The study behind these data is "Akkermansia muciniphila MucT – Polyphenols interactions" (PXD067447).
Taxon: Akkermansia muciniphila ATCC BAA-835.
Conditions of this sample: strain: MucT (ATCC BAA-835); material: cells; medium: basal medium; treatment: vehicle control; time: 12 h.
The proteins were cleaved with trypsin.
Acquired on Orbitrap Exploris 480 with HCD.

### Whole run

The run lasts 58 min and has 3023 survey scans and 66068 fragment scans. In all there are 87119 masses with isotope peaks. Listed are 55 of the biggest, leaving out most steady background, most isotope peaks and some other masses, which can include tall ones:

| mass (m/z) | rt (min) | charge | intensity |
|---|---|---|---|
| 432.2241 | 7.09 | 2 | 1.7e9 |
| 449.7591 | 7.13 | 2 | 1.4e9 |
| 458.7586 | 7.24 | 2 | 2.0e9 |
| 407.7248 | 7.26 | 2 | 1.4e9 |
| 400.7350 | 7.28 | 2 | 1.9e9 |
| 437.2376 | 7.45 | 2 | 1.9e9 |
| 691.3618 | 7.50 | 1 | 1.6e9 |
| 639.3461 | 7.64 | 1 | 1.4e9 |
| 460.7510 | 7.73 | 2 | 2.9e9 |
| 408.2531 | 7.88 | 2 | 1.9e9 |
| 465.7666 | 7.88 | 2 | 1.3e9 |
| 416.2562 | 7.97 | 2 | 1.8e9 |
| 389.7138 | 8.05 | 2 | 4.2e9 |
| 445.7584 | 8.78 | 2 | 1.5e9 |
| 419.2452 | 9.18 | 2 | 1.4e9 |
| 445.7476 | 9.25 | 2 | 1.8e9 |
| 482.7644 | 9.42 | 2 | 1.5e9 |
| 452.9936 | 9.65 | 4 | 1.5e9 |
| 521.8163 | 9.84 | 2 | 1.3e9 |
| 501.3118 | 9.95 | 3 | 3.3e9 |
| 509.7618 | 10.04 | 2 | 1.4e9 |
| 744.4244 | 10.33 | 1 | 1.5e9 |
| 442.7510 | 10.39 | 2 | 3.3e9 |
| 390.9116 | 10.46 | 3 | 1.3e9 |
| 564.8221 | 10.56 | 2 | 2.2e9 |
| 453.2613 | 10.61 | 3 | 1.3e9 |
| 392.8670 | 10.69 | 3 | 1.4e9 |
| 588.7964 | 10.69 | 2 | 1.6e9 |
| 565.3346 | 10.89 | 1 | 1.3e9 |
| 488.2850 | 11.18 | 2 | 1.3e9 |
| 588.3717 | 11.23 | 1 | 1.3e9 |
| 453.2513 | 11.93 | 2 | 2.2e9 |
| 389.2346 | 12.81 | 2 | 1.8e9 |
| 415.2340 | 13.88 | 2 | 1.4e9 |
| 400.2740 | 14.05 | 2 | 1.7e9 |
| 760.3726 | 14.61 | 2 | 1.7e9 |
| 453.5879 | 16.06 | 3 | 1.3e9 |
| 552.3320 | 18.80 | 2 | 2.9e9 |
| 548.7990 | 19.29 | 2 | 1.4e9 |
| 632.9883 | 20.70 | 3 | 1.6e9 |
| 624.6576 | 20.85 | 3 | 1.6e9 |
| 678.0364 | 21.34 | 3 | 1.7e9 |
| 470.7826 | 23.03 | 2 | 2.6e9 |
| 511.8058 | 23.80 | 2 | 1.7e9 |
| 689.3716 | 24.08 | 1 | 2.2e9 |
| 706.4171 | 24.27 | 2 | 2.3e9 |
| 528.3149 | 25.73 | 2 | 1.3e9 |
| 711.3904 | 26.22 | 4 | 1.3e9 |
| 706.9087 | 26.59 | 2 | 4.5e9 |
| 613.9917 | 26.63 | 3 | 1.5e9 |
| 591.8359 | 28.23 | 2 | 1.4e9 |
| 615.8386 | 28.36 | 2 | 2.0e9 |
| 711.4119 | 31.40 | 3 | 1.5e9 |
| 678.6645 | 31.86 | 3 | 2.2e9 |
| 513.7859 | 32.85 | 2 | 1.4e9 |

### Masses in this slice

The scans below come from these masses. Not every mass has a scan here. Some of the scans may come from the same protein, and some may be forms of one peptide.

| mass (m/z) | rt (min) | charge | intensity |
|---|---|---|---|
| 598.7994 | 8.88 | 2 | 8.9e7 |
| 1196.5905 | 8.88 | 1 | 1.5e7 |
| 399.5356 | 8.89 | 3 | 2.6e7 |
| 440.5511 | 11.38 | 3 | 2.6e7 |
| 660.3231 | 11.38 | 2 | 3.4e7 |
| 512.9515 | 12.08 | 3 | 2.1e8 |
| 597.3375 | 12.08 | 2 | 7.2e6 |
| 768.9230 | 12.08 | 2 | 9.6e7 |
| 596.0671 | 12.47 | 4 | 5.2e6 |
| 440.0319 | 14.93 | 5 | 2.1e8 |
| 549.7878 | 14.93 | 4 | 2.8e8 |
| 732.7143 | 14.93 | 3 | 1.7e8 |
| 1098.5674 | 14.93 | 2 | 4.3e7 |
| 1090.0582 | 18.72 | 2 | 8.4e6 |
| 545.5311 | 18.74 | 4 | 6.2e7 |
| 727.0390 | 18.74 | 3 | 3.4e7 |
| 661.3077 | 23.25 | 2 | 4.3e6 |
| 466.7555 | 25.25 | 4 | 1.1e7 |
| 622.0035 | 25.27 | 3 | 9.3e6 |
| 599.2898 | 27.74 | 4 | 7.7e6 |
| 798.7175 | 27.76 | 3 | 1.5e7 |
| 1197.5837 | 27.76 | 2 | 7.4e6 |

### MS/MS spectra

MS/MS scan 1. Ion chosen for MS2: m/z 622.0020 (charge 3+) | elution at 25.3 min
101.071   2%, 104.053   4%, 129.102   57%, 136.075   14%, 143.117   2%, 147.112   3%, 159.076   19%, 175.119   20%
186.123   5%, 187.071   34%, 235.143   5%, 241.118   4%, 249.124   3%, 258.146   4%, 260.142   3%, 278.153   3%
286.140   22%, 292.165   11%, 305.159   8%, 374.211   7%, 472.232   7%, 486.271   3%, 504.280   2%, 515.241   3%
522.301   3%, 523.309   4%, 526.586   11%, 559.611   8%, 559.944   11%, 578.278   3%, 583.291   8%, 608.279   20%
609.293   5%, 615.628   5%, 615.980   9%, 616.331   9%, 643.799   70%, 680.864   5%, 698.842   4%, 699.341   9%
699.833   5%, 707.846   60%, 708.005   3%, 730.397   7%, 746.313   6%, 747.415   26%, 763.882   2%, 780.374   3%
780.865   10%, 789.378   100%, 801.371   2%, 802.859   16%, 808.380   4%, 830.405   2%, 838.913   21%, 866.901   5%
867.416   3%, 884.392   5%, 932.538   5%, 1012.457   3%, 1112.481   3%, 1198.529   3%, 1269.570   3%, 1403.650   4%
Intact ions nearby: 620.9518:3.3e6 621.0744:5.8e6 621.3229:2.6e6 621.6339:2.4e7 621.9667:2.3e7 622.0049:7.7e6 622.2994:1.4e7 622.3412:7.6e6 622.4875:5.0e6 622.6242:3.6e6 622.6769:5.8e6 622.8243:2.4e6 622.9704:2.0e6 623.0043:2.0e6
Best match: EFKVEADIGKPQIAYR
Certainty: near certain
Peaks accounted for:
- y1, 175.119
- y4, 522.301
- y6, 747.415
- y6^2, 374.211
- y8, 932.538
- y9^2, 523.309
- y11^2, 616.331
- y12^2, 680.864
- y13^2, 730.397
- b4, 504.280
- b4-H2O, 486.271
- b7-H2O, 801.371
- a2, 249.124
- Q immonium, 101.071
- Y immonium, 136.075

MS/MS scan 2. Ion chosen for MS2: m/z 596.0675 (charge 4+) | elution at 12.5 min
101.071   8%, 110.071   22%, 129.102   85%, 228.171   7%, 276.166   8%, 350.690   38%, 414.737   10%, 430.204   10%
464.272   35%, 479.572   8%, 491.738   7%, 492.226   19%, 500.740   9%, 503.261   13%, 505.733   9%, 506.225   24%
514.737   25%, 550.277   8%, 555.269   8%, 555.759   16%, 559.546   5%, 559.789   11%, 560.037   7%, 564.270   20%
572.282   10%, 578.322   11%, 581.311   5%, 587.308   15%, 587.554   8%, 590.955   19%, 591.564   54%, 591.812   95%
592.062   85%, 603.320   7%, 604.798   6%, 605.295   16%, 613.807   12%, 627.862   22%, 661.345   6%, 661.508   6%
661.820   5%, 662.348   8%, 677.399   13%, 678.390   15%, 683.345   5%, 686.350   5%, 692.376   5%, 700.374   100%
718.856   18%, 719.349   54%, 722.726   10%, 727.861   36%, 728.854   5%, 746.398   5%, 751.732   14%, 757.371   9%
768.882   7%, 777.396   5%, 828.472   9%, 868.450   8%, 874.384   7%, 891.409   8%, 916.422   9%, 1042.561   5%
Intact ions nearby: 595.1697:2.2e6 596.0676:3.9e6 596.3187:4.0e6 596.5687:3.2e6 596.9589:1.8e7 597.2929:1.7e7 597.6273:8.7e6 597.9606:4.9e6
Best match: QSGGRGQYGHVVIDVKPNERGK
Certainty: near certain
Peaks accounted for:
- y5, 603.320
- y6, 700.374
- y6^2, 350.690
- y7, 828.472
- y7^2, 414.737
- y8^2, 464.272
- y9, 1042.561
- y11^2, 627.862
- y12^2, 677.399
- y20^3, 722.726
- y21^3, 751.732
- b9, 891.409
- b10^2, 514.737
- b11^2, 564.270
- b12^2, 613.807
- b14^2, 727.861
- b15^2, 777.396
- y1-H2O, 129.102
- y6-NH3, 683.345
- b9-NH3, 874.384
- b10-H2O^2, 505.733
- b10-NH3^2, 506.225
- b11-H2O^2, 555.269
- b11-NH3^2, 555.759
- b12-H2O^2, 604.798
- b12-NH3^2, 605.295
- b13-H2O^2, 661.345
- b14-H2O^2, 718.856
- b14-NH3^2, 719.349
- b15-NH3^2, 768.882
- a1, 101.071
- parent-H2O^4, 591.564
- parent-NH3^4, 591.812
- VK internal, 228.171
- H immonium, 110.071
- parent-NH3^4+i, 592.062

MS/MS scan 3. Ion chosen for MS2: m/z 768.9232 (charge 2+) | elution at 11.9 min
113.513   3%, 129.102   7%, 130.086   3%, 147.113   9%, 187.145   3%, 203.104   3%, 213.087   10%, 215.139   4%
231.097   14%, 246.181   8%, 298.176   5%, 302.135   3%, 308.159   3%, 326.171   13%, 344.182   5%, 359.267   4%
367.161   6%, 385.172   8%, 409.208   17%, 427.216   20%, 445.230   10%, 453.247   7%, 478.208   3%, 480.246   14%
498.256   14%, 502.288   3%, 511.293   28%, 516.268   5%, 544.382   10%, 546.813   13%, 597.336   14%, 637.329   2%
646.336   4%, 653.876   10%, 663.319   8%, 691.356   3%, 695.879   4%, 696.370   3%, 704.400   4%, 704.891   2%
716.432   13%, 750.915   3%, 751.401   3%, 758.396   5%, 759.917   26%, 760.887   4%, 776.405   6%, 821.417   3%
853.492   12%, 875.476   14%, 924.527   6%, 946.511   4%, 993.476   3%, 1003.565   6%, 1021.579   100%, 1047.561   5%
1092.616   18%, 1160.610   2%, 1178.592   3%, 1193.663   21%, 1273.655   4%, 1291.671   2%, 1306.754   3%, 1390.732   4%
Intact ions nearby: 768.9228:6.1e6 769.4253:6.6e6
Best match: ETITAPAHGDGKLVK
Certainty: near certain
Peaks accounted for:
- y1, 147.113
- y2, 246.181
- y3, 359.267
- y5, 544.382
- y7, 716.432
- y8, 853.492
- y9, 924.527
- y10, 1021.579
- y10^2, 511.293
- y11, 1092.616
- y11^2, 546.813
- y12, 1193.663
- y12^2, 597.336
- y13, 1306.754
- y13^2, 653.876
- y14^2, 704.400
- b2, 231.097
- b3, 344.182
- b4, 445.230
- b5, 516.268
- b8, 821.417
- b12, 1178.592
- b13, 1291.671
- b13^2, 646.336
- b14, 1390.732
- y1-H2O, 129.102
- y1-NH3, 130.086
- y10-H2O, 1003.565
- y10-H2O^2, 502.288
- b2-H2O, 213.087
- b3-H2O, 326.171
- b4-H2O, 427.216
- b5-H2O, 498.256
- b13-H2O, 1273.655
- b13-H2O^2, 637.329
- a2, 203.104
- parent-H2O^2, 759.917
- TI-CO internal, 187.145
- TI internal, 215.139
- PAHGD internal, 478.208

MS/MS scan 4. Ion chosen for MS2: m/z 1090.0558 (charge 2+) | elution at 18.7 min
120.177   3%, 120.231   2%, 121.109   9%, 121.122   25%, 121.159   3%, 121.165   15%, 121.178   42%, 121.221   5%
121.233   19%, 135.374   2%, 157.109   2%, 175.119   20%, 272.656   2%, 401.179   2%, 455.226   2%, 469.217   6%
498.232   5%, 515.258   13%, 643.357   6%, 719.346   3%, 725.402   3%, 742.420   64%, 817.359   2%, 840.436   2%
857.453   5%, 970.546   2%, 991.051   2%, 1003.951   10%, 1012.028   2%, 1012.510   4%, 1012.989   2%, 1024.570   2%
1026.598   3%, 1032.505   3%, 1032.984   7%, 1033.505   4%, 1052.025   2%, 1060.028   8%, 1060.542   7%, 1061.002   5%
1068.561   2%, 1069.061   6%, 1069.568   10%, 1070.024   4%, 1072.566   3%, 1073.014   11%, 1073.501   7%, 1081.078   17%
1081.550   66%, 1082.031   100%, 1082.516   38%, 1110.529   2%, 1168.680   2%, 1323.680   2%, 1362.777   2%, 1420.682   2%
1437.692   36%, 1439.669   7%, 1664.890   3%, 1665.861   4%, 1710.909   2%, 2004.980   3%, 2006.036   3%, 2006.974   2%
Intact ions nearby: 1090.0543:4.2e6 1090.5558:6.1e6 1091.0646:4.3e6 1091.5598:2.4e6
Best match: [-17.0265]-QSGGRGQYGHVVIDVKPNER
Certainty: near certain
Peaks accounted for:
- y1, 175.119
- y4, 515.258
- y5, 643.357
- y6, 742.420
- y7, 857.453
- y8, 970.546
- y10, 1168.680
- y15, 1710.909
- b5, 469.217
- b8, 817.359
- b11, 1110.529
- b14, 1437.692
- b14^2, 719.346
- b19, 2004.980
- y1-H2O, 157.109
- y3-NH3, 401.179
- y4-NH3, 498.232
- y6-NH3, 725.402
- y7-NH3, 840.436
- b14-NH3, 1420.682
- a11, 1082.516
- parent-NH3^2, 1081.550

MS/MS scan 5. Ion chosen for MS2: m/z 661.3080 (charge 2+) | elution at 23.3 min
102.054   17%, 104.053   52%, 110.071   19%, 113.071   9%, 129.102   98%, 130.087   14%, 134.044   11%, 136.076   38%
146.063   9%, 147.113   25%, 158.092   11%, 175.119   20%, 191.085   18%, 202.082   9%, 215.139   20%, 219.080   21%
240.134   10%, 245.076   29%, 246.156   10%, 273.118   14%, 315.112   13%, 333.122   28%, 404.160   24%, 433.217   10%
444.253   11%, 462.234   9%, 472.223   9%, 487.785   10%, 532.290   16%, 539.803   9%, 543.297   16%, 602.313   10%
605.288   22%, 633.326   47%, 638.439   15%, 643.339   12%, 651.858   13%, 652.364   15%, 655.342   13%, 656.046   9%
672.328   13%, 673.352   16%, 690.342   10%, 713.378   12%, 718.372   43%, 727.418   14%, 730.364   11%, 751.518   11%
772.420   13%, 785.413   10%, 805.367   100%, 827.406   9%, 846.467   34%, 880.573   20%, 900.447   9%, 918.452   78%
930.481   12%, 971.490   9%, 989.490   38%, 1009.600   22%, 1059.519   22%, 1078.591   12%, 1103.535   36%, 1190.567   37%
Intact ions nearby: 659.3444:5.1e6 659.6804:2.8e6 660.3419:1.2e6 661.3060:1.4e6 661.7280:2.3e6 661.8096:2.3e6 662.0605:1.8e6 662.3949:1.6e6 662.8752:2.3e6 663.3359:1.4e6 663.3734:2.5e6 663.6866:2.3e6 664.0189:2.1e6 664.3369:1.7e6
Best match: MSNALGRLSEED
Certainty: near certain
Peaks accounted for:
- y1, 134.044
- y7, 805.367
- y8, 918.452
- y9, 989.490
- y10, 1103.535
- y11, 1190.567
- b2, 219.080
- b3, 333.122
- b4, 404.160
- b7, 730.364
- b9, 930.481
- b10, 1059.519
- y2-H2O, 245.076
- y8-H2O, 900.447
- b3-H2O, 315.112
- a2, 191.085
- SN internal, 202.082
- SNA internal, 273.118
- E immonium, 102.054
- M immonium, 104.053

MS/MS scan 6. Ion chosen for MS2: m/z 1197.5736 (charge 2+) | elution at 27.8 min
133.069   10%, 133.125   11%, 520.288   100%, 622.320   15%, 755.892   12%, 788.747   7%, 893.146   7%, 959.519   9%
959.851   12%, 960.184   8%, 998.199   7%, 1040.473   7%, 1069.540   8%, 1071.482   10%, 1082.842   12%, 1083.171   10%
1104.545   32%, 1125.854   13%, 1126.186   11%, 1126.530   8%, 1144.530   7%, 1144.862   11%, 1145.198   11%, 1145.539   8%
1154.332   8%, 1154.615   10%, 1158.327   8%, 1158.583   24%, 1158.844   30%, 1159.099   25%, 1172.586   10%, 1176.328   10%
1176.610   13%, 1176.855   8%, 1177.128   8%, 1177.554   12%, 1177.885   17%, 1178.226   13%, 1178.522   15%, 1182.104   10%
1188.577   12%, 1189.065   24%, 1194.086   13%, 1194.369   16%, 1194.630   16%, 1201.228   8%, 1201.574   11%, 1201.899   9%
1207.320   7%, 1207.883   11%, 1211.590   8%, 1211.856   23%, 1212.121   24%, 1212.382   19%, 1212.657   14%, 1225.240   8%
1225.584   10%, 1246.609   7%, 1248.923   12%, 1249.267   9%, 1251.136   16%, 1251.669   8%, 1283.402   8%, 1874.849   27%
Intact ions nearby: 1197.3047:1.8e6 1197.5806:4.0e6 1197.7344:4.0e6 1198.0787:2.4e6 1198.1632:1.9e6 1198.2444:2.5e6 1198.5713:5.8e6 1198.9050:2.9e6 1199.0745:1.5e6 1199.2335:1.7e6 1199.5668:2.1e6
Best match: ADQEKMSNALGRLSEEDPTFR
Certainty: toss-up
Peaks accounted for:
- y4, 520.288
- y19^2, 1104.545
- b11, 1145.539
- b17, 1874.849
- b10-NH3, 1071.482
- parent-H2O^2, 1188.577
- parent-NH3^2, 1189.065

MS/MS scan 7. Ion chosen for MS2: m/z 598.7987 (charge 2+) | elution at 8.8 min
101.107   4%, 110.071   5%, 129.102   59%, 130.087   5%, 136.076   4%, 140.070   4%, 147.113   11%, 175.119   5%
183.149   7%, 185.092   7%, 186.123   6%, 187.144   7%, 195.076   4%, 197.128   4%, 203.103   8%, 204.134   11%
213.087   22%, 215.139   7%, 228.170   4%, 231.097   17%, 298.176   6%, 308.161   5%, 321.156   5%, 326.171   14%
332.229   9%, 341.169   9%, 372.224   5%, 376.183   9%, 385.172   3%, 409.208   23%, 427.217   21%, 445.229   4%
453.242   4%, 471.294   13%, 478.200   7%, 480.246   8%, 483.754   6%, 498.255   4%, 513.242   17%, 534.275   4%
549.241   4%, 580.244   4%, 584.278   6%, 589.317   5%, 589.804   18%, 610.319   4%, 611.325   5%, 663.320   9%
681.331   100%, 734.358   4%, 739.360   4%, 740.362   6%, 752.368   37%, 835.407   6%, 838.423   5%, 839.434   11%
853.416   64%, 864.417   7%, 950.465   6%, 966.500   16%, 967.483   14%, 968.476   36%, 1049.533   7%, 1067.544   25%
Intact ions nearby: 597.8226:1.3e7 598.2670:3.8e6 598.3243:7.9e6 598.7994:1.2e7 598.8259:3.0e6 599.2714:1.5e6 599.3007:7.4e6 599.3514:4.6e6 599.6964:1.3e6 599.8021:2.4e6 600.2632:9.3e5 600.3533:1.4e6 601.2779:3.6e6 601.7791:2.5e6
Relative to scan 3, this peptide measures about 340.25 Da lighter. Recurring here: that scan's b2, b4 and y1. Shifted by that mass: that scan's y5 to 204.134 (y2 here), y7 to 376.183 (y4 here), y8 to 513.242 (y5 here), y9 to 584.278 (y6 here), y10 to 681.331 (y7 here).
Best match: ETITAPAHGDGK
Certainty: near certain
Peaks accounted for:
- y1, 147.113
- y2, 204.134
- y4, 376.183
- y5, 513.242
- y6, 584.278
- y7, 681.331
- y7^2, 341.169
- y8, 752.368
- y9, 853.416
- y10, 966.500
- y10^2, 483.754
- y11, 1067.544
- y11^2, 534.275
- b2, 231.097
- b4, 445.229
- y1-H2O, 129.102
- y1-NH3, 130.087
- y2-H2O, 186.123
- y7-H2O, 663.320
- y8-H2O, 734.358
- y9-H2O, 835.407
- y11-H2O, 1049.533
- b2-H2O, 213.087
- b3-H2O, 326.171
- b5-H2O, 498.255
- a2, 203.103
- TI-CO internal, 187.144
- TI-H2O internal, 197.128
- TI internal, 215.139
- K immonium, 101.107
- H immonium, 110.071

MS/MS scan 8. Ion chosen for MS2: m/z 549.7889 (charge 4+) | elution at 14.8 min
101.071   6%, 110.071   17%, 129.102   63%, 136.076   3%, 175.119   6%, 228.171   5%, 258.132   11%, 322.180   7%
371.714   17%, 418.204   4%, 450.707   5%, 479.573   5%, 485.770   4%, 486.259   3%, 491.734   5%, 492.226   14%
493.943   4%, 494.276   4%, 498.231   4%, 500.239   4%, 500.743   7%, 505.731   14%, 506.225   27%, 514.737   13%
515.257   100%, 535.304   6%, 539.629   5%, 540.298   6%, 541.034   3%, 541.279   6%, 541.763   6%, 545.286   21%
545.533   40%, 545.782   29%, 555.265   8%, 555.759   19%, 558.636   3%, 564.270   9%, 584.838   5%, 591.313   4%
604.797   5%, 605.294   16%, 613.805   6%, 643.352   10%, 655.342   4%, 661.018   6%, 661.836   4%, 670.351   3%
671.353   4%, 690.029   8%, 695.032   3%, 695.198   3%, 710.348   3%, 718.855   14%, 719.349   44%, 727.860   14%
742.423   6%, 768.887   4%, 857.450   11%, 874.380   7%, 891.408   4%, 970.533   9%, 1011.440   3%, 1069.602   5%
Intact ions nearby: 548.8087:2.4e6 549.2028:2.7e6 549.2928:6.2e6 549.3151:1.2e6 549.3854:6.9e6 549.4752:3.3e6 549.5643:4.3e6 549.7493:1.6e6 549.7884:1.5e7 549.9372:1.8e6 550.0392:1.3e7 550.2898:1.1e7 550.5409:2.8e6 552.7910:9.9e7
Compared with scan 4, this peptide measures about 17.03 Da heavier. Recurring here: scan 4's y1, y4, y5, y6, y7 and y8. Shifted by that mass, divided by the ion's charge: scan 4's b14^2 to 727.860.
Best match: QSGGRGQYGHVVIDVKPNER
Certainty: near certain
Peaks accounted for:
- y1, 175.119
- y3, 418.204
- y4, 515.257
- y4^2, 258.132
- y5, 643.352
- y5^2, 322.180
- y6, 742.423
- y6^2, 371.714
- y7, 857.450
- y8, 970.533
- y8^2, 485.770
- y9, 1069.602
- y9^2, 535.304
- y10^2, 584.838
- y18^3, 661.018
- y19^3, 690.029
- b9, 891.408
- b10^2, 514.737
- b11^2, 564.270
- b12^2, 613.805
- b13^2, 670.351
- b14^2, 727.860
- y4-NH3, 498.231
- b9-NH3, 874.380
- b10-NH3, 1011.440
- b10-H2O^2, 505.731
- b10-NH3^2, 506.225
- b11-H2O^2, 555.265
- b11-NH3^2, 555.759
- b12-H2O^2, 604.797
- b12-NH3^2, 605.294
- b13-NH3^2, 661.836
- b14-H2O^2, 718.855
- b14-NH3^2, 719.349
- b15-NH3^2, 768.887
- a1, 101.071
- parent-H2O^4, 545.286
- parent-NH3^4, 545.533
- VK internal, 228.171
- H immonium, 110.071
- Y immonium, 136.076
- parent-NH3^4+i, 545.782

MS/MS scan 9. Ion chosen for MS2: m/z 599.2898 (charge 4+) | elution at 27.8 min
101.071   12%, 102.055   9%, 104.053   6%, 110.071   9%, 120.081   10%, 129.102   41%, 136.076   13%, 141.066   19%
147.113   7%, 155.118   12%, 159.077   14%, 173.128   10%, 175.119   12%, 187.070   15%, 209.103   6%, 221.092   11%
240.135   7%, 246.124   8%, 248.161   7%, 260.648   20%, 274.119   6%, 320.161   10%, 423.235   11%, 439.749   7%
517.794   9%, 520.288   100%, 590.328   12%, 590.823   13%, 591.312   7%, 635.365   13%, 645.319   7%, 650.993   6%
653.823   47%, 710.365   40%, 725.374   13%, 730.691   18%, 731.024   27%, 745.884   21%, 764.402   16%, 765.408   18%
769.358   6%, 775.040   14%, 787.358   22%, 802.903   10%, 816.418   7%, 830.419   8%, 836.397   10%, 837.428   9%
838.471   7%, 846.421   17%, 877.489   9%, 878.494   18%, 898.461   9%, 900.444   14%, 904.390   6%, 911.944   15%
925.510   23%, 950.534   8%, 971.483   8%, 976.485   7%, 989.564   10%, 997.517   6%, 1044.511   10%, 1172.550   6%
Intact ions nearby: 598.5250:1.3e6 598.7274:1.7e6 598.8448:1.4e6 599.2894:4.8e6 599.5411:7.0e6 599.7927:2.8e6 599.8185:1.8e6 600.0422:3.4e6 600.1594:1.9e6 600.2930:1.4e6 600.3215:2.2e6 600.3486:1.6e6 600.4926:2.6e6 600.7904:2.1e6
Best match: ADQEKMSNALGRLSEEDPTFR
Certainty: near certain
Peaks accounted for:
- y1, 175.119
- y3, 423.235
- y4, 520.288
- y4^2, 260.648
- y11^2, 653.823
- y12^2, 710.365
- y13^2, 745.884
- y14^2, 802.903
- y15^2, 846.421
- y16^2, 911.944
- y17^3, 650.993
- y20^3, 775.040
- b2, 187.070
- b8, 904.390
- a2, 159.077
- Q immonium, 101.071
- E immonium, 102.055
- M immonium, 104.053
- F immonium, 120.081

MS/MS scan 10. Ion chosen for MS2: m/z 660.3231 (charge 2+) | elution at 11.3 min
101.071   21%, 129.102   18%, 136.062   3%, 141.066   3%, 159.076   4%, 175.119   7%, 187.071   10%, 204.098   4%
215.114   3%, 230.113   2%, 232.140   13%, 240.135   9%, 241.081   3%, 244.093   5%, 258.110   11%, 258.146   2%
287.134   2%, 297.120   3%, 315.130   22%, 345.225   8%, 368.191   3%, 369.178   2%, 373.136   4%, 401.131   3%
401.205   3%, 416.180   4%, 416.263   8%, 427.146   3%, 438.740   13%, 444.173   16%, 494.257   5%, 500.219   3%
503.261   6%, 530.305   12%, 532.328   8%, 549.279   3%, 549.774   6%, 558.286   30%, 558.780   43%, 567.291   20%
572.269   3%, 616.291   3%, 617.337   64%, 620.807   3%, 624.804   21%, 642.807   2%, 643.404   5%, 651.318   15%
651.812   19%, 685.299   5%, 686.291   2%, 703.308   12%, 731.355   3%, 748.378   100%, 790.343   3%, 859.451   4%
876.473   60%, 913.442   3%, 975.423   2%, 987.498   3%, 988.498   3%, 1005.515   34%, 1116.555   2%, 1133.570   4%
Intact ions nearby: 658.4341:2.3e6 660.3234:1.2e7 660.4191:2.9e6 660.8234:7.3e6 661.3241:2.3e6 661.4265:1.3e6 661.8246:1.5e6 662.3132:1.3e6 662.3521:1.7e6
Best match: ADQEKMSNALGR
Certainty: near certain
Peaks accounted for:
- y1, 175.119
- y2, 232.140
- y3, 345.225
- y4, 416.263
- y5, 530.305
- y6, 617.337
- y7, 748.378
- y8, 876.473
- y8^2, 438.740
- y9, 1005.515
- y9^2, 503.261
- y10, 1133.570
- y10^2, 567.291
- y11^2, 624.804
- b2, 187.071
- b3, 315.130
- b4, 444.173
- b5, 572.269
- b6, 703.308
- b7, 790.343
- b9, 975.423
- y2-NH3, 215.114
- y7-NH3, 731.355
- y8-NH3, 859.451
- y9-H2O, 987.498
- y9-NH3, 988.498
- y9-H2O^2, 494.257
- y10-NH3, 1116.555
- y10-H2O^2, 558.286
- y10-NH3^2, 558.780
- y11-NH3^2, 616.291
- b3-H2O, 297.120
- b4-NH3, 427.146
- b6-H2O, 685.299
- a2, 159.076
- a3, 287.134
- a4, 416.180
- parent-H2O^2, 651.318
- parent-NH3^2, 651.812
- QE-CO internal, 230.113
- EK-H2O internal, 240.135
- DQ internal, 244.093
- QE internal, 258.110
- EK internal, 258.146
- DQE internal, 373.136
- Q immonium, 101.071

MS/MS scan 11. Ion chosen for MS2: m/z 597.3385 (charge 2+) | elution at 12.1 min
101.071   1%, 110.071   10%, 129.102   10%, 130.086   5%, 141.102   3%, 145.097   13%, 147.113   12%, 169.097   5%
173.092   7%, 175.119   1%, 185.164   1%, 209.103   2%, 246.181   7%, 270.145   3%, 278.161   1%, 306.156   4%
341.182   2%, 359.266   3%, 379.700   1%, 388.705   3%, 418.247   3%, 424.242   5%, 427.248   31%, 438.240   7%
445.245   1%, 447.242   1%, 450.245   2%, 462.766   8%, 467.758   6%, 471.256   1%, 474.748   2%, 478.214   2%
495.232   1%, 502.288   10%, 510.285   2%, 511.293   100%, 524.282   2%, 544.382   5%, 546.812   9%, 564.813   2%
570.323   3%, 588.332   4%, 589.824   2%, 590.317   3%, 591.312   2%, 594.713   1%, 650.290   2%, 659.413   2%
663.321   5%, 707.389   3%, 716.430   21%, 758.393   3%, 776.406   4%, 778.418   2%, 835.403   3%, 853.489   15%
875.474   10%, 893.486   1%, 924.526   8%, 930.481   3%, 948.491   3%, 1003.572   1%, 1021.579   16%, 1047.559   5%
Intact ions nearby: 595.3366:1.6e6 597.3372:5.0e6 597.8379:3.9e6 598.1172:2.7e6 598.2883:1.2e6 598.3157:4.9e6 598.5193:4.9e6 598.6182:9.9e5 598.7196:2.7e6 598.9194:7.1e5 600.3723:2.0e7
Compared with scan 3, this peptide measures about 343.17 Da lighter. The two peak together, so the shorter may have broken off the longer in the ion source. Recurring here: scan 3's y3, y5, y7, y8, y9, y10, y10^2 and y11^2. Moved by the same mass, divided by the ion's charge: scan 3's b12 to 835.403 (b9 here), b13 to 948.491 (b10 here), b13^2 to 474.748 (b10^2 here), b14 to 1047.559 (b11 here).
Best match: TAPAHGDGKLVK
Certainty: near certain
Peaks accounted for:
- y1, 147.113
- y2, 246.181
- y3, 359.266
- y5, 544.382
- y6, 659.413
- y7, 716.430
- y8, 853.489
- y8^2, 427.248
- y9, 924.526
- y9^2, 462.766
- y10, 1021.579
- y10^2, 511.293
- y11^2, 546.812
- b2, 173.092
- b3, 270.145
- b4, 341.182
- b7, 650.290
- b9, 835.403
- b10, 948.491
- b10^2, 474.748
- b11, 1047.559
- b11^2, 524.282
- y1-H2O, 129.102
- y1-NH3, 130.086
- y8-H2O^2, 418.247
- y10-H2O, 1003.572
- y10-H2O^2, 502.288
- b10-H2O, 930.481
- a2, 145.097
- parent-H2O^2, 588.332
- AP-CO internal, 141.102
- AP internal, 169.097
- AH internal, 209.103
- PAH internal, 306.156
- H immonium, 110.071

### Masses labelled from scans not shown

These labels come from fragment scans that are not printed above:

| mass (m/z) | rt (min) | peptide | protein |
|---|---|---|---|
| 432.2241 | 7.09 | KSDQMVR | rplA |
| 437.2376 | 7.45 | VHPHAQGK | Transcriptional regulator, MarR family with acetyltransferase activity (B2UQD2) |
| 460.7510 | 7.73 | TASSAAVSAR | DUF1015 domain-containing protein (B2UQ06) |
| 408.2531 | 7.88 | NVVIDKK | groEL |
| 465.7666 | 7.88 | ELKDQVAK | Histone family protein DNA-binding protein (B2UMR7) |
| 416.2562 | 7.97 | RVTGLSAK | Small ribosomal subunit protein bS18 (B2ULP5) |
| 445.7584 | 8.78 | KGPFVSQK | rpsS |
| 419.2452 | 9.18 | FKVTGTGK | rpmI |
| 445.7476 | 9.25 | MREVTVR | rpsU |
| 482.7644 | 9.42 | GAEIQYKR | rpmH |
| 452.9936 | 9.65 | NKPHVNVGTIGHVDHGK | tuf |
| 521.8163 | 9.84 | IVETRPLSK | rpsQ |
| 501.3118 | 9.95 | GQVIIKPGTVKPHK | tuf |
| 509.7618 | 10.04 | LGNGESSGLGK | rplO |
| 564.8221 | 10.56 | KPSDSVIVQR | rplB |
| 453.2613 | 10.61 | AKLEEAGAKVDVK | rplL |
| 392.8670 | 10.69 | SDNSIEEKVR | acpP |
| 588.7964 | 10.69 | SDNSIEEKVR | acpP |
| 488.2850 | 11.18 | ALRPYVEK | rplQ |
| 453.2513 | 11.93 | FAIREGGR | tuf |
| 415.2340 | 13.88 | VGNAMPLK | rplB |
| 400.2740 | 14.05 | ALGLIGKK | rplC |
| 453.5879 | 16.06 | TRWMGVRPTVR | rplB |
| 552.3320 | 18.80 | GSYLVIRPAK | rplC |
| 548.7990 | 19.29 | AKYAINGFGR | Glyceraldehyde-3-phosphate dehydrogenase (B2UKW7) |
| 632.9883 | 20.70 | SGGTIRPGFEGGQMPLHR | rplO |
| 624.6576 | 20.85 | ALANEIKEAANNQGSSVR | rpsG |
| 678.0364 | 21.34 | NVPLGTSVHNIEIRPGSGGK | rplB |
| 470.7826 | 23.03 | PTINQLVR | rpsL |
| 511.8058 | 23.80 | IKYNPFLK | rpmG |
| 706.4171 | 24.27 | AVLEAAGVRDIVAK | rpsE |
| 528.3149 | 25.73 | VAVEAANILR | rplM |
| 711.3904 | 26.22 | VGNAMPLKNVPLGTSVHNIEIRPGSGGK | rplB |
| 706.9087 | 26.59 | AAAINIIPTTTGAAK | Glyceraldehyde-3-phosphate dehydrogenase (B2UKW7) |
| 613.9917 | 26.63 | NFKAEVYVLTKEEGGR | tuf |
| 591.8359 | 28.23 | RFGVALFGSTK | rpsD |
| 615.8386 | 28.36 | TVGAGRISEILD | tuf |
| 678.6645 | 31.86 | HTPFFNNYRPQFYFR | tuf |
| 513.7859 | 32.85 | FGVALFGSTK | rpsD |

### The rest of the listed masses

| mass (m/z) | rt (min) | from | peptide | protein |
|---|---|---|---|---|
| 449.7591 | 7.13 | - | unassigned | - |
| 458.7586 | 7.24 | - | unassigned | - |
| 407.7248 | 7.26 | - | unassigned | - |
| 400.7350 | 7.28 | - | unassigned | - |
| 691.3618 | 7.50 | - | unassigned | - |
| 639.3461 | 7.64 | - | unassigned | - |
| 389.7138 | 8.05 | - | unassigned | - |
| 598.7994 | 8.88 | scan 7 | ETITAPAHGDGK | fusA |
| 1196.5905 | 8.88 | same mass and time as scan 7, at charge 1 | ETITAPAHGDGK | fusA |
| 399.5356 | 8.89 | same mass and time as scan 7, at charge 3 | ETITAPAHGDGK | fusA |
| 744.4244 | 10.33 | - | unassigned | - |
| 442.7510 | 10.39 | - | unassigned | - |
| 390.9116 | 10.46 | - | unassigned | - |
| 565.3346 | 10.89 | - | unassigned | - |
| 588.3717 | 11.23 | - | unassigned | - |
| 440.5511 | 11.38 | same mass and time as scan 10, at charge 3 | ADQEKMSNALGR | fusA |
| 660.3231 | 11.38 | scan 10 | ADQEKMSNALGR | fusA |
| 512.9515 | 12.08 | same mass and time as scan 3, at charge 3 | ETITAPAHGDGKLVK | fusA |
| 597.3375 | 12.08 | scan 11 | TAPAHGDGKLVK | fusA |
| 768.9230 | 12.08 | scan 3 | ETITAPAHGDGKLVK | fusA |
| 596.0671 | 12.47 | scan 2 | QSGGRGQYGHVVIDVKPNERGK | fusA |
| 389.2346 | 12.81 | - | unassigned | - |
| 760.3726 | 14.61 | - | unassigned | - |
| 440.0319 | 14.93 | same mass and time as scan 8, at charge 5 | QSGGRGQYGHVVIDVKPNER | fusA |
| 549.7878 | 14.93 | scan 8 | QSGGRGQYGHVVIDVKPNER | fusA |
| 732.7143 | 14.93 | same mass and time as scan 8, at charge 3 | QSGGRGQYGHVVIDVKPNER | fusA |
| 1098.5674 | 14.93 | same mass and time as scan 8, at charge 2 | QSGGRGQYGHVVIDVKPNER | fusA |
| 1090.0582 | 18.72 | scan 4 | [-17.0265]-QSGGRGQYGHVVIDVKPNER | fusA |
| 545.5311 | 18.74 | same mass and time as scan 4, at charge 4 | [-17.0265]-QSGGRGQYGHVVIDVKPNER | fusA |
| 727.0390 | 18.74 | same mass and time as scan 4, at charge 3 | [-17.0265]-QSGGRGQYGHVVIDVKPNER | fusA |
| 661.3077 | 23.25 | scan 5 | MSNALGRLSEED | fusA |
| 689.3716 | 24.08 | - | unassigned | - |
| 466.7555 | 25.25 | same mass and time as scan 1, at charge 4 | EFKVEADIGKPQIAYR | fusA |
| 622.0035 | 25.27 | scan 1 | EFKVEADIGKPQIAYR | fusA |
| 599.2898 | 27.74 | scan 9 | ADQEKMSNALGRLSEEDPTFR | fusA |
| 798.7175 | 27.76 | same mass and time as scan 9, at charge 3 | ADQEKMSNALGRLSEEDPTFR | fusA |
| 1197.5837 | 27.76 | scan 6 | ADQEKMSNALGRLSEEDPTFR (uncertain) | fusA, if the peptide is right |
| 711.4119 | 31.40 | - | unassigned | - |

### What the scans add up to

- Scans 1, 2, 3, 4, 5, 7, 8, 9, 10 and 11: 9 peptides of Elongation factor G (fusA, B2UMU2). These scans cover residues 441-461 and 491-543 of its 715 residues. Scan 6 may belong here too.